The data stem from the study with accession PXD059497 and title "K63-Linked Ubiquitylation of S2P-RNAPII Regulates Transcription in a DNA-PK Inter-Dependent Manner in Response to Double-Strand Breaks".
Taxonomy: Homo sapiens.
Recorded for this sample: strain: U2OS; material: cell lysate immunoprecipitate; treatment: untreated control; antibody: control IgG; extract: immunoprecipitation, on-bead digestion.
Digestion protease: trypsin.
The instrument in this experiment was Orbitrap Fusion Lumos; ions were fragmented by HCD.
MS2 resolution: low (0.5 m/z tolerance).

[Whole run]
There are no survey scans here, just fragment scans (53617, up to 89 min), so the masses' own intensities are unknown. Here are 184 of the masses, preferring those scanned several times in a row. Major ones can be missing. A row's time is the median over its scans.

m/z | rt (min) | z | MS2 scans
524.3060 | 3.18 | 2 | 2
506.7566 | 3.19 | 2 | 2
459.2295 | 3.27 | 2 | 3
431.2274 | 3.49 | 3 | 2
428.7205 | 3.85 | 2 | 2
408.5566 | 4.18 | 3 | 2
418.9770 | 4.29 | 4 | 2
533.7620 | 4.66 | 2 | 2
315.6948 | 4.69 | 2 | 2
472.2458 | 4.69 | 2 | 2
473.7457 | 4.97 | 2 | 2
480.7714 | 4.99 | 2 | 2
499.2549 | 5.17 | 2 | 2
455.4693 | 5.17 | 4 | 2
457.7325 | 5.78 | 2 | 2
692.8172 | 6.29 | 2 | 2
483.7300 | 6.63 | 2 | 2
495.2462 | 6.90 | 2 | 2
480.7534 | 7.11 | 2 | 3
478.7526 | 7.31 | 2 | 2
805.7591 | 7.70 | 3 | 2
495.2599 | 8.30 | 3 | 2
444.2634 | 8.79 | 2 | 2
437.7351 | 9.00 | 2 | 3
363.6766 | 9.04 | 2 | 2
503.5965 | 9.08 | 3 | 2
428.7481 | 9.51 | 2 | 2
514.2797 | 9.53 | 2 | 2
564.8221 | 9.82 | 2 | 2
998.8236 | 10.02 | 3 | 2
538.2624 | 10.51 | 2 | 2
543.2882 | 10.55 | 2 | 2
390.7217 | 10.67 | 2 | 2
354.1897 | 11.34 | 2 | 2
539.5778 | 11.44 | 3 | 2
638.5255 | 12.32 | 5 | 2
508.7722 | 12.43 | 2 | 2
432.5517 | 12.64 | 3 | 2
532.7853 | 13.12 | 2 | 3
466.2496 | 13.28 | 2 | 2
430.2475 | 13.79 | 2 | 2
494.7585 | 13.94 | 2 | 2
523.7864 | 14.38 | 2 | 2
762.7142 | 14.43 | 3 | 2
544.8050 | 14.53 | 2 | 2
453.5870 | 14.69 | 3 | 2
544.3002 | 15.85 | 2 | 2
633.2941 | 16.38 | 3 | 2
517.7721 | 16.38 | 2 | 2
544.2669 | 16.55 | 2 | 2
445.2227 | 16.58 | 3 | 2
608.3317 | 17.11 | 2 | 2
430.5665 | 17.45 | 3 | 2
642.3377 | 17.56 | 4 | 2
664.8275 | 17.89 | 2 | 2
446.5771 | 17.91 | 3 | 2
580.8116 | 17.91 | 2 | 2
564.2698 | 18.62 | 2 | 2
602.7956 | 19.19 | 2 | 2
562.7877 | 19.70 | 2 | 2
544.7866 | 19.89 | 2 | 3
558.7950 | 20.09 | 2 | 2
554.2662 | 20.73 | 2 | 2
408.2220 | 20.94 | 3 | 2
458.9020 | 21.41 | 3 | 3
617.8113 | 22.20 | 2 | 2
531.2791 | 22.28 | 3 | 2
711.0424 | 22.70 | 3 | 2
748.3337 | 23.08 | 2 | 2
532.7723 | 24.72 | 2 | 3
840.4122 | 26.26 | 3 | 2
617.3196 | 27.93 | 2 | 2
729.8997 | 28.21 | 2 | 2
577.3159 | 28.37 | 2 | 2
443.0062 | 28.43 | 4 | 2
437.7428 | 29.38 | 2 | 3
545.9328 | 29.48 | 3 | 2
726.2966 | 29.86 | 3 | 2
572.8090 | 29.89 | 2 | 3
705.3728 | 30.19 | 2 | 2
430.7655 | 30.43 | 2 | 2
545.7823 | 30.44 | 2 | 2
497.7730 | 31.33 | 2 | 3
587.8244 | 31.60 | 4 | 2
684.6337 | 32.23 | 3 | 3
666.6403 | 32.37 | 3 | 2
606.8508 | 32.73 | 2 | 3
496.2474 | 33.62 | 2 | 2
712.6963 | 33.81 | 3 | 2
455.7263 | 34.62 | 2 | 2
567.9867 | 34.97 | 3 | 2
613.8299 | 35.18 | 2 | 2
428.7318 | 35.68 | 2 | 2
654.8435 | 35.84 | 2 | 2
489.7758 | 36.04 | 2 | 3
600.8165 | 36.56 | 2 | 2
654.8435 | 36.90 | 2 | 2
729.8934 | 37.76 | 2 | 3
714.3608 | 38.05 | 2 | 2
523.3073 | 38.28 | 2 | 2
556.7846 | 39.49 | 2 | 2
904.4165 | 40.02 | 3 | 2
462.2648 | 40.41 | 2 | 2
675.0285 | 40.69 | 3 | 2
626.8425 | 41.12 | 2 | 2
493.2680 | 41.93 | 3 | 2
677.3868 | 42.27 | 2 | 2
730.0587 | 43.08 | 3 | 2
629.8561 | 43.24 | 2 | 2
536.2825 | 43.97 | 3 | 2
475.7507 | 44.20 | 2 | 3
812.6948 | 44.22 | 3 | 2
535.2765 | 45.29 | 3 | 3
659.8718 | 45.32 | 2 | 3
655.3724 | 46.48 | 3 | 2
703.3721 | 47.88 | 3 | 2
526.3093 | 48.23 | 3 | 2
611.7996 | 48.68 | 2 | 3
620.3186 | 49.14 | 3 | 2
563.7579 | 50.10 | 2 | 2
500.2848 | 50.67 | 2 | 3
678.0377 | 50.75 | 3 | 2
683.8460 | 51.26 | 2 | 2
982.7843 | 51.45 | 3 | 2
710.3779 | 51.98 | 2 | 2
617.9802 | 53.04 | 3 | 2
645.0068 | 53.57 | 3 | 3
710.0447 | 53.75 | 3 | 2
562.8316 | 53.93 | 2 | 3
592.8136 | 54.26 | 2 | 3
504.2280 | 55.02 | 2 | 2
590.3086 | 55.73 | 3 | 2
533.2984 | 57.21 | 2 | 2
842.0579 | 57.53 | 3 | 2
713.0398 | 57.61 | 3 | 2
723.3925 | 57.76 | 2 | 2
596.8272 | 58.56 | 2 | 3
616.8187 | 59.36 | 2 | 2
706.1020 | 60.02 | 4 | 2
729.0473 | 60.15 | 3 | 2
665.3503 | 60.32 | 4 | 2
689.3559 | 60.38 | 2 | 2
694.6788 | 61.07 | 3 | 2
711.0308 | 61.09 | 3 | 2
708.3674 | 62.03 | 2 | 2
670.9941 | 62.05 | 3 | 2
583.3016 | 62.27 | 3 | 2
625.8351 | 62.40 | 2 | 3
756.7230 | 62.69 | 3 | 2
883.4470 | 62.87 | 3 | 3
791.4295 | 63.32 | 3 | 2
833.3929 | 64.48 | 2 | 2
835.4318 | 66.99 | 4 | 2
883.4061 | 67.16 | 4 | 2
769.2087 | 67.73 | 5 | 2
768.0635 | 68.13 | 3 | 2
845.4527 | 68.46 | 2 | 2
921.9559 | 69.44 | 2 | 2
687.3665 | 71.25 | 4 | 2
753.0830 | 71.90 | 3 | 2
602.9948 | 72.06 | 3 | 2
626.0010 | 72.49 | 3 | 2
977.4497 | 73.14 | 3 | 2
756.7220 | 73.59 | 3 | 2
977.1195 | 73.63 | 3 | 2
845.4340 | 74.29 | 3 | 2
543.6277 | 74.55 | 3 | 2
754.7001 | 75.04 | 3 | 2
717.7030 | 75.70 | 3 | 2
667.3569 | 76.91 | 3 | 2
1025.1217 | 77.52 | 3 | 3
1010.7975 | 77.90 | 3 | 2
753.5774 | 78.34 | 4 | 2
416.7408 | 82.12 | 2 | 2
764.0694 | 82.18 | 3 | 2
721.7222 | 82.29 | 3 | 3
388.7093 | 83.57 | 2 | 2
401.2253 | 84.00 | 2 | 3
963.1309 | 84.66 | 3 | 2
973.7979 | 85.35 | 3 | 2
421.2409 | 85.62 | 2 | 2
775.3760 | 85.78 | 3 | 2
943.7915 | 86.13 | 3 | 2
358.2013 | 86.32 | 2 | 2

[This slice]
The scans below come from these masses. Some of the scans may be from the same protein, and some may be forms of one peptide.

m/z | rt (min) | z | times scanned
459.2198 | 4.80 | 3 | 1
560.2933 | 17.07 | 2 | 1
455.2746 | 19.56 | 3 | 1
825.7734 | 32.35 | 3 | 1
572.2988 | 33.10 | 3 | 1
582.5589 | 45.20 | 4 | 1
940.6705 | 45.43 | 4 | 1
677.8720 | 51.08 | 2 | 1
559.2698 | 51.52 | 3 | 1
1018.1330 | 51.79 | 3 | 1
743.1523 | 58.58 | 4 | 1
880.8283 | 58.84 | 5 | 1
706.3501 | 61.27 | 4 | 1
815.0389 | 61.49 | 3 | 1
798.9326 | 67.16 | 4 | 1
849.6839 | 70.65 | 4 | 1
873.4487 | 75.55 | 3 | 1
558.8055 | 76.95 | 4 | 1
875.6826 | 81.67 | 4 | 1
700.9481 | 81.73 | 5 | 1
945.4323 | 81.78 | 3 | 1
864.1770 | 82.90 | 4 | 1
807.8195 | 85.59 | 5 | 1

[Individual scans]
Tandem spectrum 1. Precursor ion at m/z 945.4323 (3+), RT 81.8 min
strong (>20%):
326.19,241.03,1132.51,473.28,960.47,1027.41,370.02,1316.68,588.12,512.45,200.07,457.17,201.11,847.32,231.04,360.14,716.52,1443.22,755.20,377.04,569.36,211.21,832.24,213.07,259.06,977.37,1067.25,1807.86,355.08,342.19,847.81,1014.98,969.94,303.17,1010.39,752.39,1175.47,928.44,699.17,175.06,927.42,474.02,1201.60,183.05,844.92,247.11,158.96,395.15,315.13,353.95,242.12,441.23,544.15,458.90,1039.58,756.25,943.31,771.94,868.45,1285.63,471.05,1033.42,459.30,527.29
Interpretation: EEEALPLDMMDEDDLQLMKDLGQR (prob. 99%)
Protein: Nucleolar complex protein 3 homolog (NOC3L, Q8WTT2)
Ion assignments:
- y1, 175.06
- y2, 303.17
- y3, 360.14
- y4, 473.28
- y5, 588.12
- y7, 847.32
- y8, 960.47
- y10, 1201.60
- y11, 1316.68
- y12²⁺, 716.52
- y16²⁺, 969.94
- y17²⁺, 1027.41
- y19²⁺, 1132.51
- y19³⁺, 755.20
- b2, 259.06
- y3-H2O, 342.19
- y13-H2O²⁺, 771.94
- b2-H2O, 241.03
- b9-H2O, 1010.39
- a2, 231.04

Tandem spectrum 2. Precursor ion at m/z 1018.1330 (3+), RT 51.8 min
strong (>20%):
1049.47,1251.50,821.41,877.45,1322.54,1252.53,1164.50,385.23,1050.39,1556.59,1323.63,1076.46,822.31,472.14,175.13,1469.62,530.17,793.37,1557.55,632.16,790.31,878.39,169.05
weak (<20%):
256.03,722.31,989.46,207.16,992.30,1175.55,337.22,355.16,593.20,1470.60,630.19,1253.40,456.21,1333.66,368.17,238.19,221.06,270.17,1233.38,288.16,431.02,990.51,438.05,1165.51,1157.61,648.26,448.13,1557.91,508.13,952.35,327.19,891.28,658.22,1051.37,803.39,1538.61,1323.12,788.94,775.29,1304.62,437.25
Interpretation: KYSDVEVPASVTGYSFASDGDSGTC[Carbamidomethyl]SPLR (prob. 99%)
Protein: Alpha-adducin (ADD1, P35611)
Ion assignments:
- y1, 175.13
- y2, 288.16
- y3, 385.23
- y4, 472.14
- y5, 632.16
- y7, 790.31
- y8, 877.45
- y9, 992.30
- y10, 1049.47
- y11, 1164.50
- y12, 1251.50
- y13, 1322.54
- y14, 1469.62
- y15, 1556.59
- b5, 593.20
- b6, 722.31
- b7, 821.41
- b9, 989.46
- b10, 1076.46
- b11, 1175.55
- b13, 1333.66
- y2-H2O, 270.17
- y3-NH3, 368.17
- y13-H2O, 1304.62
- y15-H2O, 1538.61
- b7-H2O, 803.39
- a7, 793.37
- b7 iso1, 822.31
- y8 iso1, 878.39
- b9 iso1, 990.51
- y10 iso1, 1050.39
- y11 iso1, 1165.51
- y12 iso1, 1252.53
- y14 iso1, 1470.60
- y15 iso1, 1557.55

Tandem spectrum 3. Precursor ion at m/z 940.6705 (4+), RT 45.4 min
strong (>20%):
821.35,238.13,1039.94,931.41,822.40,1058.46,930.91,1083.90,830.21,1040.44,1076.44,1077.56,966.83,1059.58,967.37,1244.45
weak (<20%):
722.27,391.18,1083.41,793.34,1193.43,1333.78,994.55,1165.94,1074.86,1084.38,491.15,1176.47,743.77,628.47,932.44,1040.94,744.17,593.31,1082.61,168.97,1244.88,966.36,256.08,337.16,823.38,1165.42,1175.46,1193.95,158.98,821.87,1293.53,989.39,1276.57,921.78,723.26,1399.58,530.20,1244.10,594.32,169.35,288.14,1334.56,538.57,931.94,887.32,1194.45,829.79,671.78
Relative to scan 2, this peptide measures about 707.28 Da heavier. The peaks in common include scan 2's b5, b6, b7, b9, b10 and b11.
Interpretation: KYSDVEVPASVTGYSFASDGDSGTC[Carbamidomethyl]SPLRHS[Phospho]FQK (prob. 70%) / KYSDVEVPASVTGYSFASDGDSGTC[Carbamidomethyl]S[Phospho]PLRHSFQK (prob. 15%)
The peaks do not settle the modification site.
Protein: Alpha-adducin (ADD1, P35611)
Ion assignments, taking the likeliest candidate:
- b5, 593.31
- b6, 722.27
- b7, 821.35
- b9, 989.39
- b10, 1076.44
- b11, 1175.46
- b12, 1276.57
- y4-H3PO4, 491.15
- y8-H3PO4, 994.55
- y12-H3PO4, 1399.58
- y17-H3PO4²⁺, 931.41
- y18-H3PO4²⁺, 966.36
- y19-H3PO4²⁺, 1039.94
- y23-H3PO4²⁺, 1244.10
- a7 or y13²⁺, 793.34
- y23²⁺ or y24-H3PO4²⁺, 1293.53
- b13 or y24-H2O²⁺, 1333.78
- b6 iso1, 723.26

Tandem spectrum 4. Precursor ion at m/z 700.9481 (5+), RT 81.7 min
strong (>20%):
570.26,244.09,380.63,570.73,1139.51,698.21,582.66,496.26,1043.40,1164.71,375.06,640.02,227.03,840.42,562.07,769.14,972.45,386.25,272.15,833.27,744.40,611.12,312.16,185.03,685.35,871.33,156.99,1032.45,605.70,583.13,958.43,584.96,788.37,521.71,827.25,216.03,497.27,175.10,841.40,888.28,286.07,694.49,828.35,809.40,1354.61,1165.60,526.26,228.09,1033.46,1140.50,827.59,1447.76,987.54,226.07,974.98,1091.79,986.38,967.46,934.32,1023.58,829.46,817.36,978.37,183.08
Interpretation: DQMIKGAIEVLIREYSSELNAPSQESDSHPR selected as M+1 (prob. 90%) / DQMIKGAIEVLIREYSSELN[Deamidated]APSQESDSHPR (prob. 5%)
Either deamidation, or the instrument picked a heavier isotope.
Protein: RNA-binding protein 25 (RBM25, P49756)
Ion assignments, taking the likeliest candidate:
- y1, 175.10
- y2, 272.15
- y4, 496.26
- y5, 611.12
- y6, 698.21
- y9²⁺, 521.71
- y10, 1139.51
- y10²⁺, 570.26
- y11²⁺, 605.70
- y15²⁺, 827.59
- y16²⁺, 871.33
- b2, 244.09
- b3, 375.06
- b7, 744.40
- b9, 986.38
- b17²⁺, 967.46
- b18²⁺, 1032.45
- y7-H2O, 809.40
- b2-H2O, 226.07
- b2-NH3, 227.03
- b8-NH3, 840.42
- a2, 216.03
- b8-NH3 iso1, 841.40
- y10 iso1, 1140.50

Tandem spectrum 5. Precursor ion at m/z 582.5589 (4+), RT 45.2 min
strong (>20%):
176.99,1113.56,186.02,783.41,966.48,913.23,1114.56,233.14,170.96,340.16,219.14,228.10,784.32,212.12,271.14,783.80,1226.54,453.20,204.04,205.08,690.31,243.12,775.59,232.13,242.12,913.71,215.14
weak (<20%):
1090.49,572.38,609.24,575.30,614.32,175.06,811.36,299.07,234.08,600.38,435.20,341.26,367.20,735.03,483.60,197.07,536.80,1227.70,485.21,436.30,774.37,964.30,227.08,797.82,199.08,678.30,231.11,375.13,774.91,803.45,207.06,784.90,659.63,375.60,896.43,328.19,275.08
Interpretation: GAGLGFSTAPNKIFYIDRNASK (prob. 99%)
Protein: Lysine-rich nucleolar protein 1 (KNOP1, Q1ED39)
Ion assignments:
- y2, 234.08
- y5, 575.30
- y6, 690.31
- y7, 803.45
- y8, 966.48
- y9, 1113.56
- y10, 1226.54
- y11²⁺, 678.30
- y12²⁺, 735.03
- y13²⁺, 783.41
- y16²⁺, 913.23
- y16³⁺, 609.24
- b3, 186.02
- b4, 299.07
- b6-H2O, 485.21
- a4, 271.14
- a5, 328.19
- y9 iso1, 1114.56
- y10 iso1, 1227.70

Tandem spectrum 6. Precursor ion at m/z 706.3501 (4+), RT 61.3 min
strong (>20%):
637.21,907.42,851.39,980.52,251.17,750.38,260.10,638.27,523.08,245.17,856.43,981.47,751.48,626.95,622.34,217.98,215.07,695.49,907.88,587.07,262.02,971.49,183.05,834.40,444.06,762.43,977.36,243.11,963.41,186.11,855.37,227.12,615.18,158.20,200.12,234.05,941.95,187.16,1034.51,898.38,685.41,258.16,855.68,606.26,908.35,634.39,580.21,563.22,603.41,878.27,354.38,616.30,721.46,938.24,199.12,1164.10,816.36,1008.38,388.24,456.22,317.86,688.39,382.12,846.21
Interpretation: MKDYDELLKYYELHETIGTGGFAK selected as M+1 (prob. 99%)
Protein: Maternal embryonic leucine zipper kinase (MELK, Q14680)
Ion assignments:
- y2, 217.98
- y3²⁺, 183.05
- y6, 580.21
- y7, 637.21
- y8, 750.38
- y9, 851.39
- y10, 980.52
- y16²⁺, 907.42
- b2, 260.10
- b8, 1008.38
- y2-H2O, 200.12
- y10-NH3, 963.41
- y16-H2O²⁺, 898.38
- b2-NH3, 243.11
- b7-NH3, 878.27
- y9-NH3 or y15-H2O²⁺, 834.40
- y7 iso1, 638.27
- y10 iso1, 981.47

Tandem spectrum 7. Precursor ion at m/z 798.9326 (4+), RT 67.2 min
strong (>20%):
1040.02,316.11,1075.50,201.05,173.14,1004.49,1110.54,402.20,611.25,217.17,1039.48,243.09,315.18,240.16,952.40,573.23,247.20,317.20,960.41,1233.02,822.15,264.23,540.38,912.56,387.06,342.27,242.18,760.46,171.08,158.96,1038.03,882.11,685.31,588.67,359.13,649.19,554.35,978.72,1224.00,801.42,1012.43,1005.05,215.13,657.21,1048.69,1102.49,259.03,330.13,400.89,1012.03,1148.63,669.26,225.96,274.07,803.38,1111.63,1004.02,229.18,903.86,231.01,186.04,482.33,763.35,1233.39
Interpretation: VASLEEVPFAAASIGQVHQGLLRDGTEVAVK selected as M+1 (prob. 90%)
Protein: Atypical kinase COQ8B, mitochondrial (COQ8B, Q96D53)
Ion assignments:
- y18²⁺, 960.41
- y19²⁺, 1004.49
- y20²⁺, 1040.02
- y21²⁺, 1075.50
- y22²⁺, 1110.54
- y24²⁺, 1233.02
- b2, 171.08
- b4²⁺, 186.04
- b5-H2O, 482.33
- y17²⁺ or b18²⁺, 903.86

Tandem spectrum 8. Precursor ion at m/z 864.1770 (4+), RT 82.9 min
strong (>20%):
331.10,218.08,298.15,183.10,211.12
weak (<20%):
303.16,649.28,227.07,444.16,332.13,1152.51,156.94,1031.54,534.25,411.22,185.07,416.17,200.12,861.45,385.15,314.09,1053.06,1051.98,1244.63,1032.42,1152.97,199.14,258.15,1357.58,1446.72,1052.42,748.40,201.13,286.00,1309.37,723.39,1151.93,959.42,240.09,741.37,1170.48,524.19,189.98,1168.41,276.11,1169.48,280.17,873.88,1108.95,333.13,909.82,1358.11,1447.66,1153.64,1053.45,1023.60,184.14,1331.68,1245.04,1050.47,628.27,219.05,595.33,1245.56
Interpretation: C[Carbamidomethyl]GLLPISPEALSLGEVAYHDYHGILVDEEEK (prob. 99%)
Protein: Alpha-adducin (ADD1, P35611)
Ion assignments:
- y2, 276.11
- y4, 534.25
- y5, 649.28
- y6, 748.40
- y7, 861.45
- y9, 1031.54
- y11, 1331.68
- y12, 1446.72
- y14²⁺, 873.88
- y16²⁺, 959.42
- y17²⁺, 1023.60
- y18²⁺, 1051.98
- y20²⁺, 1152.51
- b2, 218.08
- b3, 331.10
- b4, 444.16
- b7, 741.37
- y2-H2O, 258.15
- b2-H2O, 200.12
- b3-NH3, 314.09
- b7-H2O, 723.39
- b20-H2O²⁺, 1053.06
- a3, 303.16
- a4, 416.17
- y9 iso1, 1032.42
- y12 iso1, 1447.66

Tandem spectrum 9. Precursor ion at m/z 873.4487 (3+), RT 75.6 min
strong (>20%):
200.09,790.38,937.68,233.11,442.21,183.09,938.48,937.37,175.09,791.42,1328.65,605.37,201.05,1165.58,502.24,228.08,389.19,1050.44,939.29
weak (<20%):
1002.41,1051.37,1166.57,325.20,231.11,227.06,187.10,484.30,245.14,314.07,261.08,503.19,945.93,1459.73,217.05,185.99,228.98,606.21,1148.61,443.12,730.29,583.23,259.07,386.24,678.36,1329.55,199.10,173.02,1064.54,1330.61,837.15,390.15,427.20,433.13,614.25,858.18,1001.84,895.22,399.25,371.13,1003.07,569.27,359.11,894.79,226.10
Interpretation: NLPYKITAEEMYDIFGKYGPIR (prob. 99%)
Protein: Splicing factor 3B subunit 6 (SF3B6, Q9Y3B4)
Ion assignments:
- y1, 175.09
- y4, 442.21
- y5, 605.37
- y7, 790.38
- y8, 937.68
- y9, 1050.44
- y10, 1165.58
- y10²⁺, 583.23
- y11, 1328.65
- y12, 1459.73
- y12²⁺, 730.29
- y15²⁺, 895.22
- y16²⁺, 945.93
- y17²⁺, 1001.84
- b2, 228.08
- b3, 325.20
- y10-NH3, 1148.61
- a2, 200.09
- y4 iso1, 443.12
- y5 iso1, 606.21
- y7 iso1, 791.42
- y9 iso1, 1051.37
- y10 iso1, 1166.57
- y11 iso1, 1329.55

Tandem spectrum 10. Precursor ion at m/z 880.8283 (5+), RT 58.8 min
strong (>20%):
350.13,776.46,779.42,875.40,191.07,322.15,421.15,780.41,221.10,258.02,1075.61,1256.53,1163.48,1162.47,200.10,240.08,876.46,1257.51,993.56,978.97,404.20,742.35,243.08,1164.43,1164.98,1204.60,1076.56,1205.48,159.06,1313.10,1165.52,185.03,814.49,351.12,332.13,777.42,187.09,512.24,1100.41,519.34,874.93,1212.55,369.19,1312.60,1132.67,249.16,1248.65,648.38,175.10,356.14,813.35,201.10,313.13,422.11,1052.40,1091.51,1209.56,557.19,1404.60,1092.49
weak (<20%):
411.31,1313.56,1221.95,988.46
Interpretation: YWALGQKDEALEQNIQALEENHQTQEQESLVQEDKTR selected as M+1 (prob. 95%)
Protein: Microtubule-associated protein 1A (MAP1A, P78559)
Ion assignments:
- y1, 175.10
- y3, 404.20
- y4, 519.34
- y5, 648.38
- y6, 776.46
- y7, 875.40
- y8, 988.46
- y9, 1075.61
- y10, 1204.60
- y19²⁺, 1164.98
- y20³⁺, 814.49
- y21²⁺, 1256.53
- b2, 350.13
- b3, 421.15
- b9, 1091.51
- b10, 1162.47
- b12, 1404.60
- b2-H2O, 332.13
- a2, 322.15
- y20-NH3²⁺ or y20-H2O²⁺, 1212.55
- W immonium, 159.06
- b2 iso1, 351.12
- b3 iso1, 422.11
- y6 iso1, 777.42
- y7 iso1, 876.46
- y9 iso1, 1076.56

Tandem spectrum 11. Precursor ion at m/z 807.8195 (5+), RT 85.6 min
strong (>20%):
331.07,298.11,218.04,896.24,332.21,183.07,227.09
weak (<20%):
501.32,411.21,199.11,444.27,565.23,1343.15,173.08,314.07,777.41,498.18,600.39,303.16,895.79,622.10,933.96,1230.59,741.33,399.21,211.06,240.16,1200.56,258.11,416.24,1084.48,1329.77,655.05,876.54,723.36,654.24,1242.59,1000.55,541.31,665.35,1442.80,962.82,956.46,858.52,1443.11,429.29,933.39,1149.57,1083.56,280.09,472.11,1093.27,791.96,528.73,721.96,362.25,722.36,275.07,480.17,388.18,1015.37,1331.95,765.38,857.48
Against scan 8, this peptide measures about 581.38 Da heavier. Recurring here: that scan's b2, b3, b4 and b7. Moved by the same mass, divided by the ion's charge: that scan's y2 to 857.48 (y7 here), y5 to 1230.59 (y10 here), y6 to 1329.77 (y11 here), y7 to 1442.80 (y12 here), y18²⁺ to 1343.15 (y23²⁺ here).
Interpretation: C[Carbamidomethyl]GLLPISPEALSLGEVAYHDYHGILVDEEEKVLIQK (prob. 99%)
Protein: Alpha-adducin (ADD1, P35611)
Ion assignments:
- y2, 275.07
- y3, 388.18
- y4, 501.32
- y5, 600.39
- y7, 857.48
- y7²⁺, 429.29
- y10, 1230.59
- y11, 1329.77
- y11²⁺, 665.35
- y12, 1442.80
- y12²⁺, 721.96
- y18²⁺, 1083.56
- y20²⁺, 1200.56
- y22³⁺, 876.54
- y23²⁺, 1343.15
- y23³⁺, 895.79
- y24³⁺, 933.39
- y25²⁺, 1443.11
- b2, 218.04
- b3, 331.07
- b4, 444.27
- b5, 541.31
- b6, 654.24
- b7, 741.33
- y2-NH3, 258.11
- b7-H2O, 723.36
- a3, 303.16
- a4, 416.24

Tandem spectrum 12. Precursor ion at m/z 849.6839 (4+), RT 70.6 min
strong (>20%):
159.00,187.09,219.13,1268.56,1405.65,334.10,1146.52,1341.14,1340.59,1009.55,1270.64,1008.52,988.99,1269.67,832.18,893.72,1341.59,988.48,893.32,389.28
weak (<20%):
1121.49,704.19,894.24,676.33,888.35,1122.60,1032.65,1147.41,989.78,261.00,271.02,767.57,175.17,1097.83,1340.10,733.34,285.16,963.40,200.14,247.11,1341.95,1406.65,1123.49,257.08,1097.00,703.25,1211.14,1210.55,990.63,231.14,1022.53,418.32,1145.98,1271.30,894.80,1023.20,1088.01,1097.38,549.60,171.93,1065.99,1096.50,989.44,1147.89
Interpretation: SVFVGNLPYKVEESAIEKHFLDC[Carbamidomethyl]GSIMAVR (prob. 99%)
Protein: RNA-binding protein 34 (RBM34, P42696)
Ion assignments:
- y1, 175.17
- y6, 676.33
- y7, 733.34
- y8, 893.32
- y9, 1008.52
- y10, 1121.49
- y11, 1268.56
- y12, 1405.65
- y13²⁺, 767.57
- y19²⁺, 1097.00
- y20²⁺, 1146.52
- y21²⁺, 1210.55
- y23²⁺, 1340.59
- y26³⁺, 988.48
- b2, 187.09
- b3, 334.10
- y2-NH3, 257.08
- a2, 159.00
- y10 iso1, 1122.60
- y11 iso1, 1269.67
- y12 iso1, 1406.65

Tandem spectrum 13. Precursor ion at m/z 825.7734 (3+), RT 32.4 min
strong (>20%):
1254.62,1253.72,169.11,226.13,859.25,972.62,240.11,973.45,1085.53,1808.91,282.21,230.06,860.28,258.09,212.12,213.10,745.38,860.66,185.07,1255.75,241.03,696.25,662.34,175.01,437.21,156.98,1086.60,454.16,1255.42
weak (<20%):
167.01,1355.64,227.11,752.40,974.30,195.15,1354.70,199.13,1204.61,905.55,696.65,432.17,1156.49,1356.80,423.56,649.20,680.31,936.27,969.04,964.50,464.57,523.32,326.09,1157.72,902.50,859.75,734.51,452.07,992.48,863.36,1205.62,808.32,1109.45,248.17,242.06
Interpretation: QEPSPKPNNKTPAILYTYSGLR selected as M+1 (prob. 98%)
Protein: Cleavage and polyadenylation specificity factor subunit 7 (CPSF7, Q8N684)
Ion assignments:
- y1, 175.01
- y4, 432.17
- y6, 696.25
- y7, 859.25
- y8, 972.62
- y9, 1085.53
- y10, 1156.49
- y11, 1253.72
- y12, 1354.70
- y17²⁺, 969.04
- y20²⁺, 1109.45
- b2, 258.09
- b9, 992.48
- b14²⁺, 752.40
- b15²⁺, 808.32
- y1-H2O, 156.98
- b2-H2O, 240.11
- b6-H2O, 649.20
- a2, 230.06
- a9, 964.50
- y8 iso1, 973.45
- y9 iso1, 1086.60

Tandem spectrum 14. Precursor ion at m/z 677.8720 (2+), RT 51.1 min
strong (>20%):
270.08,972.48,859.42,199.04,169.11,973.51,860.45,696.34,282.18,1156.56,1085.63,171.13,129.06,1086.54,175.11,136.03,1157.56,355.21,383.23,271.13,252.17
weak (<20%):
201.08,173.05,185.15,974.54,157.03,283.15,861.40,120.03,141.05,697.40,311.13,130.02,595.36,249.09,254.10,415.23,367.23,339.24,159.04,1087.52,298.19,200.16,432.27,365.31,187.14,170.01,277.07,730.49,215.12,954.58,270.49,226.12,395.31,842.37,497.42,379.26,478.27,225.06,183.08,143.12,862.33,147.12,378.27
Interpretation: TPAILYTYSGLR (prob. 99%)
Protein: Cleavage and polyadenylation specificity factor subunit 7 (CPSF7, Q8N684)
Ion assignments:
- y1, 175.11
- y4, 432.27
- y5, 595.36
- y6, 696.34
- y7, 859.42
- y8, 972.48
- y9, 1085.63
- y10, 1156.56
- b2, 199.04
- b3, 270.08
- b4, 383.23
- y1-H2O, 157.03
- y4-NH3, 415.23
- y7-NH3, 842.37
- y8-H2O, 954.58
- b3-H2O, 252.17
- b4-H2O, 365.31
- b5-H2O, 478.27
- a2, 171.13
- a4, 355.21
- Y immonium, 136.03
- y6 iso1, 697.40
- y7 iso1, 860.45
- y8 iso1, 973.51
- y10 iso1, 1157.56

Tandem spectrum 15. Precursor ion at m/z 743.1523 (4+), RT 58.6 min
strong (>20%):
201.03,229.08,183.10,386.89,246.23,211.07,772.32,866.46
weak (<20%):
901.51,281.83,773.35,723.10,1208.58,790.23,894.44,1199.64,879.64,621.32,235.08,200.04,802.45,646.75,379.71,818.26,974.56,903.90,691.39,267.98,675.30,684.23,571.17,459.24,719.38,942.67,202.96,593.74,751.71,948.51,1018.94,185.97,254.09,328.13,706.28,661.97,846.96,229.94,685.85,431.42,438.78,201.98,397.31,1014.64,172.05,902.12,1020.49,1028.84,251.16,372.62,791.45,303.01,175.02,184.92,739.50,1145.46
Interpretation: EVAGAKPHITAAEGKLHNMIVDLDNVVK (prob. 90%)
Protein: MICOS complex subunit MIC60 (IMMT, Q16891)
Ion assignments:
- y2, 246.23
- y4, 459.24
- y7, 802.45
- y8, 901.51
- y9, 1014.64
- y17²⁺, 948.51
- b2, 229.08
- b17-H2O²⁺, 846.96
- a2, 201.03

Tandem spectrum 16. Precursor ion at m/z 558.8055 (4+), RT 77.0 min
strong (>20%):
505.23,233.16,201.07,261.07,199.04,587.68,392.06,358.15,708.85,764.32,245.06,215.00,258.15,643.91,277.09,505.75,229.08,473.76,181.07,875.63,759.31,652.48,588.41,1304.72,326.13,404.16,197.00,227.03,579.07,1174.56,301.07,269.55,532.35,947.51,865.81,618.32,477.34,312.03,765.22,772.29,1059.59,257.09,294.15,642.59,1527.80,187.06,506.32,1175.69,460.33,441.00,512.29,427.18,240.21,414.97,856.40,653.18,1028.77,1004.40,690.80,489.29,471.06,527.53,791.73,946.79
Interpretation: IFEDIPTLEDLAETLKKEK (prob. 99%)
Protein: Gamma-interferon-inducible protein 16 (IFI16, Q16666)
Ion assignments:
- y3, 404.16
- y4, 532.35
- y7, 875.63
- y8, 946.79
- y8²⁺, 473.76
- y9, 1059.59
- y10, 1174.56
- y11²⁺, 652.48
- y12²⁺, 708.85
- y13²⁺, 759.31
- b2, 261.07
- b4, 505.23
- b5, 618.32
- b11²⁺, 643.91
- b17³⁺, 653.18
- a2, 233.16
- a4, 477.34
- b10²⁺ or y10²⁺, 587.68
- y10 iso1, 1175.69

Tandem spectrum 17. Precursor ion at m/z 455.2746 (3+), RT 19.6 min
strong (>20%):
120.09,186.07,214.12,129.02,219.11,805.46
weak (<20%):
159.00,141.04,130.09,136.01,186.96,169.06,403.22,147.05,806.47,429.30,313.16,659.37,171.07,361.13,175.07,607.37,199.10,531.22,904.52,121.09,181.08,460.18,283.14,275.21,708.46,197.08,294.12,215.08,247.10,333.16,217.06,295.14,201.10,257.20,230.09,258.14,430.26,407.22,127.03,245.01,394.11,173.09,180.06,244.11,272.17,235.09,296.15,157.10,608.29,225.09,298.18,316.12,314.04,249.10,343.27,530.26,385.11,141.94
Interpretation: FVNVVPTFGKKK (prob. 99%)
Protein: Ubiquitin-like FUBI-ribosomal protein eS30 fusion protein (FAU, P62861)
Ion assignments:
- y1, 147.05
- y2, 275.21
- y3, 403.22
- y5, 607.37
- y6, 708.46
- y7, 805.46
- b2, 247.10
- b3, 361.13
- b4, 460.18
- y1-H2O, 129.02
- y2-H2O, 257.20
- a2, 219.11
- a3, 333.16
- F immonium, 120.09
- y5 iso1, 608.29
- y7 iso1, 806.47

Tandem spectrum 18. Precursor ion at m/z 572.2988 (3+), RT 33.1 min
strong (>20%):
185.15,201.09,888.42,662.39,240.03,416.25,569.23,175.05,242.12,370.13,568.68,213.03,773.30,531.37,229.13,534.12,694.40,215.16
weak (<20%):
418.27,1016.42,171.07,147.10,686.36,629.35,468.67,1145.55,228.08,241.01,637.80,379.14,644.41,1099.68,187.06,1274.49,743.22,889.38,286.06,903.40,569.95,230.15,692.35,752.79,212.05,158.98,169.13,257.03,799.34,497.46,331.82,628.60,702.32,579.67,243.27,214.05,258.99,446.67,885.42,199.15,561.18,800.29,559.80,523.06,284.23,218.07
Interpretation: LVDIEEKDELDLQR (prob. 99%)
Protein: Ras GTPase-activating protein 4 (RASA4, O43374) (or a close relative)
Ion assignments:
- y1, 175.05
- y3, 416.25
- y4, 531.37
- y5, 644.41
- y6, 773.30
- y7, 888.42
- y8, 1016.42
- y9, 1145.55
- y10, 1274.49
- y10²⁺, 637.80
- y11²⁺, 694.40
- b2, 213.03
- a2, 185.15
- y7 iso1, 889.38

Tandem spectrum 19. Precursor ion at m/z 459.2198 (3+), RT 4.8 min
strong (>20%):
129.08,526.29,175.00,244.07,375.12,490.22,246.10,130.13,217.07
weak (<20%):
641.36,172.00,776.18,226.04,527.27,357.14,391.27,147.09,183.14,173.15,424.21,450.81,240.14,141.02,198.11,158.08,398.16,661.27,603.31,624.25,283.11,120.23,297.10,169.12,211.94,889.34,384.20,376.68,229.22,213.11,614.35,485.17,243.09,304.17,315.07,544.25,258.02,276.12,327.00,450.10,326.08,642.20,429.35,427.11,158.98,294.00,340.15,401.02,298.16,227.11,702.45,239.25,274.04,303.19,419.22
Interpretation: QKGSEENLDEAR (prob. 99%)
Protein: Alpha-adducin (ADD1, P35611)
Ion assignments:
- y1, 175.00
- y2, 246.10
- y3, 375.12
- y4, 490.22
- y5, 603.31
- y11²⁺, 624.25
- b2²⁺, 129.08
- b4, 401.02
- y3-H2O, 357.14
- b2-NH3, 240.14
- b3-NH3, 297.10
- b4-NH3, 384.20
- y1-NH3 or b3²⁺, 158.08

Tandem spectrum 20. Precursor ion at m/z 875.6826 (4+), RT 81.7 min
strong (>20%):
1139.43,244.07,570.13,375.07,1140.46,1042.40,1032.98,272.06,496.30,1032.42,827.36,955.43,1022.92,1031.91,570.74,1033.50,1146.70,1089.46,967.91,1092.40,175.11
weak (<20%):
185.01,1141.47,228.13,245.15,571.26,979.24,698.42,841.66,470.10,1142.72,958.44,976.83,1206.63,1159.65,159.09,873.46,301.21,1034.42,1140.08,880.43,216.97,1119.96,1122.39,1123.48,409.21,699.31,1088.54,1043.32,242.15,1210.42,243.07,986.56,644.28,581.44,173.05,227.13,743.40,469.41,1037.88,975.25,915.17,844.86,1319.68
Interpretation: DQMIKGAIEVLIREYSSELNAPSQESDSHPR (prob. 99%)
Protein: RNA-binding protein 25 (RBM25, P49756)
Ion assignments:
- y1, 175.11
- y2, 272.06
- y3, 409.21
- y4, 496.30
- y6, 698.42
- y7, 827.36
- y8, 955.43
- y9, 1042.40
- y10, 1139.43
- y10²⁺, 570.13
- y11, 1210.42
- b2, 244.07
- b3, 375.07
- b9, 986.56
- b15²⁺, 880.43
- b18²⁺, 1032.42
- b19²⁺, 1088.54
- b4-H2O, 470.10
- b16-H2O²⁺, 915.17
- a9 or b17-H2O²⁺, 958.44
- y9 iso1, 1043.32

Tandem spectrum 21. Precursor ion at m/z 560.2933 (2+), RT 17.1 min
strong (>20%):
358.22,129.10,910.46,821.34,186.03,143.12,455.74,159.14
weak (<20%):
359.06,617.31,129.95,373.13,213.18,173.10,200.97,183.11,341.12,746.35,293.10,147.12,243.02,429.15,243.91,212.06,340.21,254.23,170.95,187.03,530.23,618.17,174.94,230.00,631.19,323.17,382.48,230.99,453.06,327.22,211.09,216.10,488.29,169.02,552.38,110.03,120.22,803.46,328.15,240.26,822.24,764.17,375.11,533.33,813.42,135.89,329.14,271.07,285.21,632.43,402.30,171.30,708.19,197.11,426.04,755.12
Interpretation: GAGLGFSTAPNK (prob. 99%)
Protein: Lysine-rich nucleolar protein 1 (KNOP1, Q1ED39)
Ion assignments:
- y1, 147.12
- y3, 358.22
- y4, 429.15
- y5, 530.23
- y6, 617.31
- y8, 821.34
- b2, 129.10
- b3, 186.03
- y3-H2O, 340.21
- y3-NH3, 341.12
- y7-H2O, 746.35
- y8-H2O, 803.46
- b3-NH3, 169.02
- a4, 271.07
- y3 iso1, 359.06
- y6 iso1, 618.17
- y8 iso1, 822.24

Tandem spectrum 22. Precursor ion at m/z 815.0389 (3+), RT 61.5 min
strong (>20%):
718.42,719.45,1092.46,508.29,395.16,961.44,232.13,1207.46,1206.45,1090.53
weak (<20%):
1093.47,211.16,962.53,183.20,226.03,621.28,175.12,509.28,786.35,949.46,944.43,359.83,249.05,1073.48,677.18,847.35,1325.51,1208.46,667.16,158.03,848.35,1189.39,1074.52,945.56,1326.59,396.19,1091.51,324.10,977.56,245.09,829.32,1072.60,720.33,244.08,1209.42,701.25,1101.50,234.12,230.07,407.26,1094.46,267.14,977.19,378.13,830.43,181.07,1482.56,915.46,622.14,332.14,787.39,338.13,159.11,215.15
Interpretation: MYRDTFYDNFENEPILYGR (prob. 99%)
Protein: DNA dC->dU-editing enzyme APOBEC-3B (APOBEC3B, Q9UH17) (or a close relative)
Ion assignments:
- y1, 175.12
- y2, 232.13
- y3, 395.16
- y4, 508.29
- y5, 621.28
- y6, 718.42
- y6²⁺, 359.83
- y7, 847.35
- y8, 961.44
- y9, 1090.53
- b3²⁺, 226.03
- b8, 1092.46
- b9, 1206.45
- b10²⁺, 677.18
- b11, 1482.56
- y1-NH3, 158.03
- y2-NH3, 215.15
- y3-NH3, 378.13
- y8-NH3, 944.43
- y9-H2O, 1072.60
- y9-NH3, 1073.48
- a2, 267.14
- a6, 786.35
- a7, 949.46
- a10, 1325.51
- y3 iso1, 396.19
- y4 iso1, 509.28
- y5 iso1, 622.14
- y6 iso1, 719.45
- y8-NH3 iso1, 945.56
- y8 iso1, 962.53
- y9-NH3 iso1, 1074.52
- y9 iso1, 1091.51
- b8 iso1, 1093.47

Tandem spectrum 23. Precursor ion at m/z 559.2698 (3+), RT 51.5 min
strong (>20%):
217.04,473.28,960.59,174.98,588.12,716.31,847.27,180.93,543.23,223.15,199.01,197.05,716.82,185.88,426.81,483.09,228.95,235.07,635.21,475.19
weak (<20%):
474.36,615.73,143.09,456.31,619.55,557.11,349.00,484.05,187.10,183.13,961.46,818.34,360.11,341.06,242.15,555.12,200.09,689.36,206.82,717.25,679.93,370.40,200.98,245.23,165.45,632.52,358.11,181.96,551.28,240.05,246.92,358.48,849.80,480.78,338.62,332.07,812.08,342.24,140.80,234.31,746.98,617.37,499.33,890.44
Relative to scan 1, the neutral mass is about 1158.49 Da lighter. Shared peaks include scan 1's y1, y4 and y8.
Interpretation: DEDDLQLMKDLGQR (prob. 99%)
Protein: Nucleolar complex protein 3 homolog (NOC3L, Q8WTT2)
Ion assignments:
- y1, 174.98
- y4, 473.28
- y8, 960.59
- b2, 245.23
- b4, 475.19
- a2, 217.04
- a3, 332.07
- y3 or b3, 360.11
- y8²⁺ or b8²⁺, 480.78
- b5 or y5, 588.12
- y6 or b6, 716.31
- y4 iso1, 474.36
- y8 iso1, 961.46

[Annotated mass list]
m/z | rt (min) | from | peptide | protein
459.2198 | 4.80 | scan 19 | QKGSEENLDEAR | ADD1
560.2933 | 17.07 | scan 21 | GAGLGFSTAPNK | KNOP1
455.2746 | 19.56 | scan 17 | FVNVVPTFGKKK | FAU
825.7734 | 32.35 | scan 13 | QEPSPKPNNKTPAILYTYSGLR selected as M+1 | CPSF7
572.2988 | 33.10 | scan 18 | LVDIEEKDELDLQR | RASA4 (or a close relative)
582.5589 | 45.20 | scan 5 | GAGLGFSTAPNKIFYIDRNASK | KNOP1
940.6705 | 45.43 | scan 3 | KYSDVEVPASVTGYSFASDGDSGTC[Carbamidomethyl]SPLRHS[Phospho]FQK (site uncertain) | ADD1
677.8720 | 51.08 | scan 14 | TPAILYTYSGLR | CPSF7
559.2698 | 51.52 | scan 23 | DEDDLQLMKDLGQR | NOC3L
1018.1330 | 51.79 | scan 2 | KYSDVEVPASVTGYSFASDGDSGTC[Carbamidomethyl]SPLR | ADD1
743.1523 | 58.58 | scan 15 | EVAGAKPHITAAEGKLHNMIVDLDNVVK | IMMT
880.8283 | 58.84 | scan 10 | YWALGQKDEALEQNIQALEENHQTQEQESLVQEDKTR selected as M+1 | MAP1A
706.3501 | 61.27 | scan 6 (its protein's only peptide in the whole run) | MKDYDELLKYYELHETIGTGGFAK selected as M+1 | MELK (rests on one peptide)
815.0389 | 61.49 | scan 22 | MYRDTFYDNFENEPILYGR | APOBEC3B (or a close relative)
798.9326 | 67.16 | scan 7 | VASLEEVPFAAASIGQVHQGLLRDGTEVAVK selected as M+1 | COQ8B
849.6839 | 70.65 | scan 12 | SVFVGNLPYKVEESAIEKHFLDC[Carbamidomethyl]GSIMAVR | RBM34
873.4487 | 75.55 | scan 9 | NLPYKITAEEMYDIFGKYGPIR | SF3B6
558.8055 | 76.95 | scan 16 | IFEDIPTLEDLAETLKKEK | IFI16
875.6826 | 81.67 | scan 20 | DQMIKGAIEVLIREYSSELNAPSQESDSHPR | RBM25
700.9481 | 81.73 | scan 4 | DQMIKGAIEVLIREYSSELNAPSQESDSHPR selected as M+1 | RBM25
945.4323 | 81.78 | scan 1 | EEEALPLDMMDEDDLQLMKDLGQR | NOC3L
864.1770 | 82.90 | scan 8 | C[Carbamidomethyl]GLLPISPEALSLGEVAYHDYHGILVDEEEK | ADD1
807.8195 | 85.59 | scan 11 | C[Carbamidomethyl]GLLPISPEALSLGEVAYHDYHGILVDEEEKVLIQK | ADD1

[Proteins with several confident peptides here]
- Scans 1 and 23: 2 peptides of Nucleolar complex protein 3 homolog (NOC3L, Q8WTT2). These scans cover residues 83-106 of its 800 residues.
- Scans 2, 3, 8, 11 and 19: 5 peptides of Alpha-adducin (ADD1, P35611). These scans cover residues 253-288, 406-439 and 583-594 of its 737 residues.
- Scans 5 and 21: 2 peptides of Lysine-rich nucleolar protein 1 (KNOP1, Q1ED39). These scans cover residues 431-452 of its 458 residues.
- Scans 13 and 14: 2 peptides of Cleavage and polyadenylation specificity factor subunit 7 (CPSF7, Q8N684). These scans cover residues 57-78 of its 471 residues.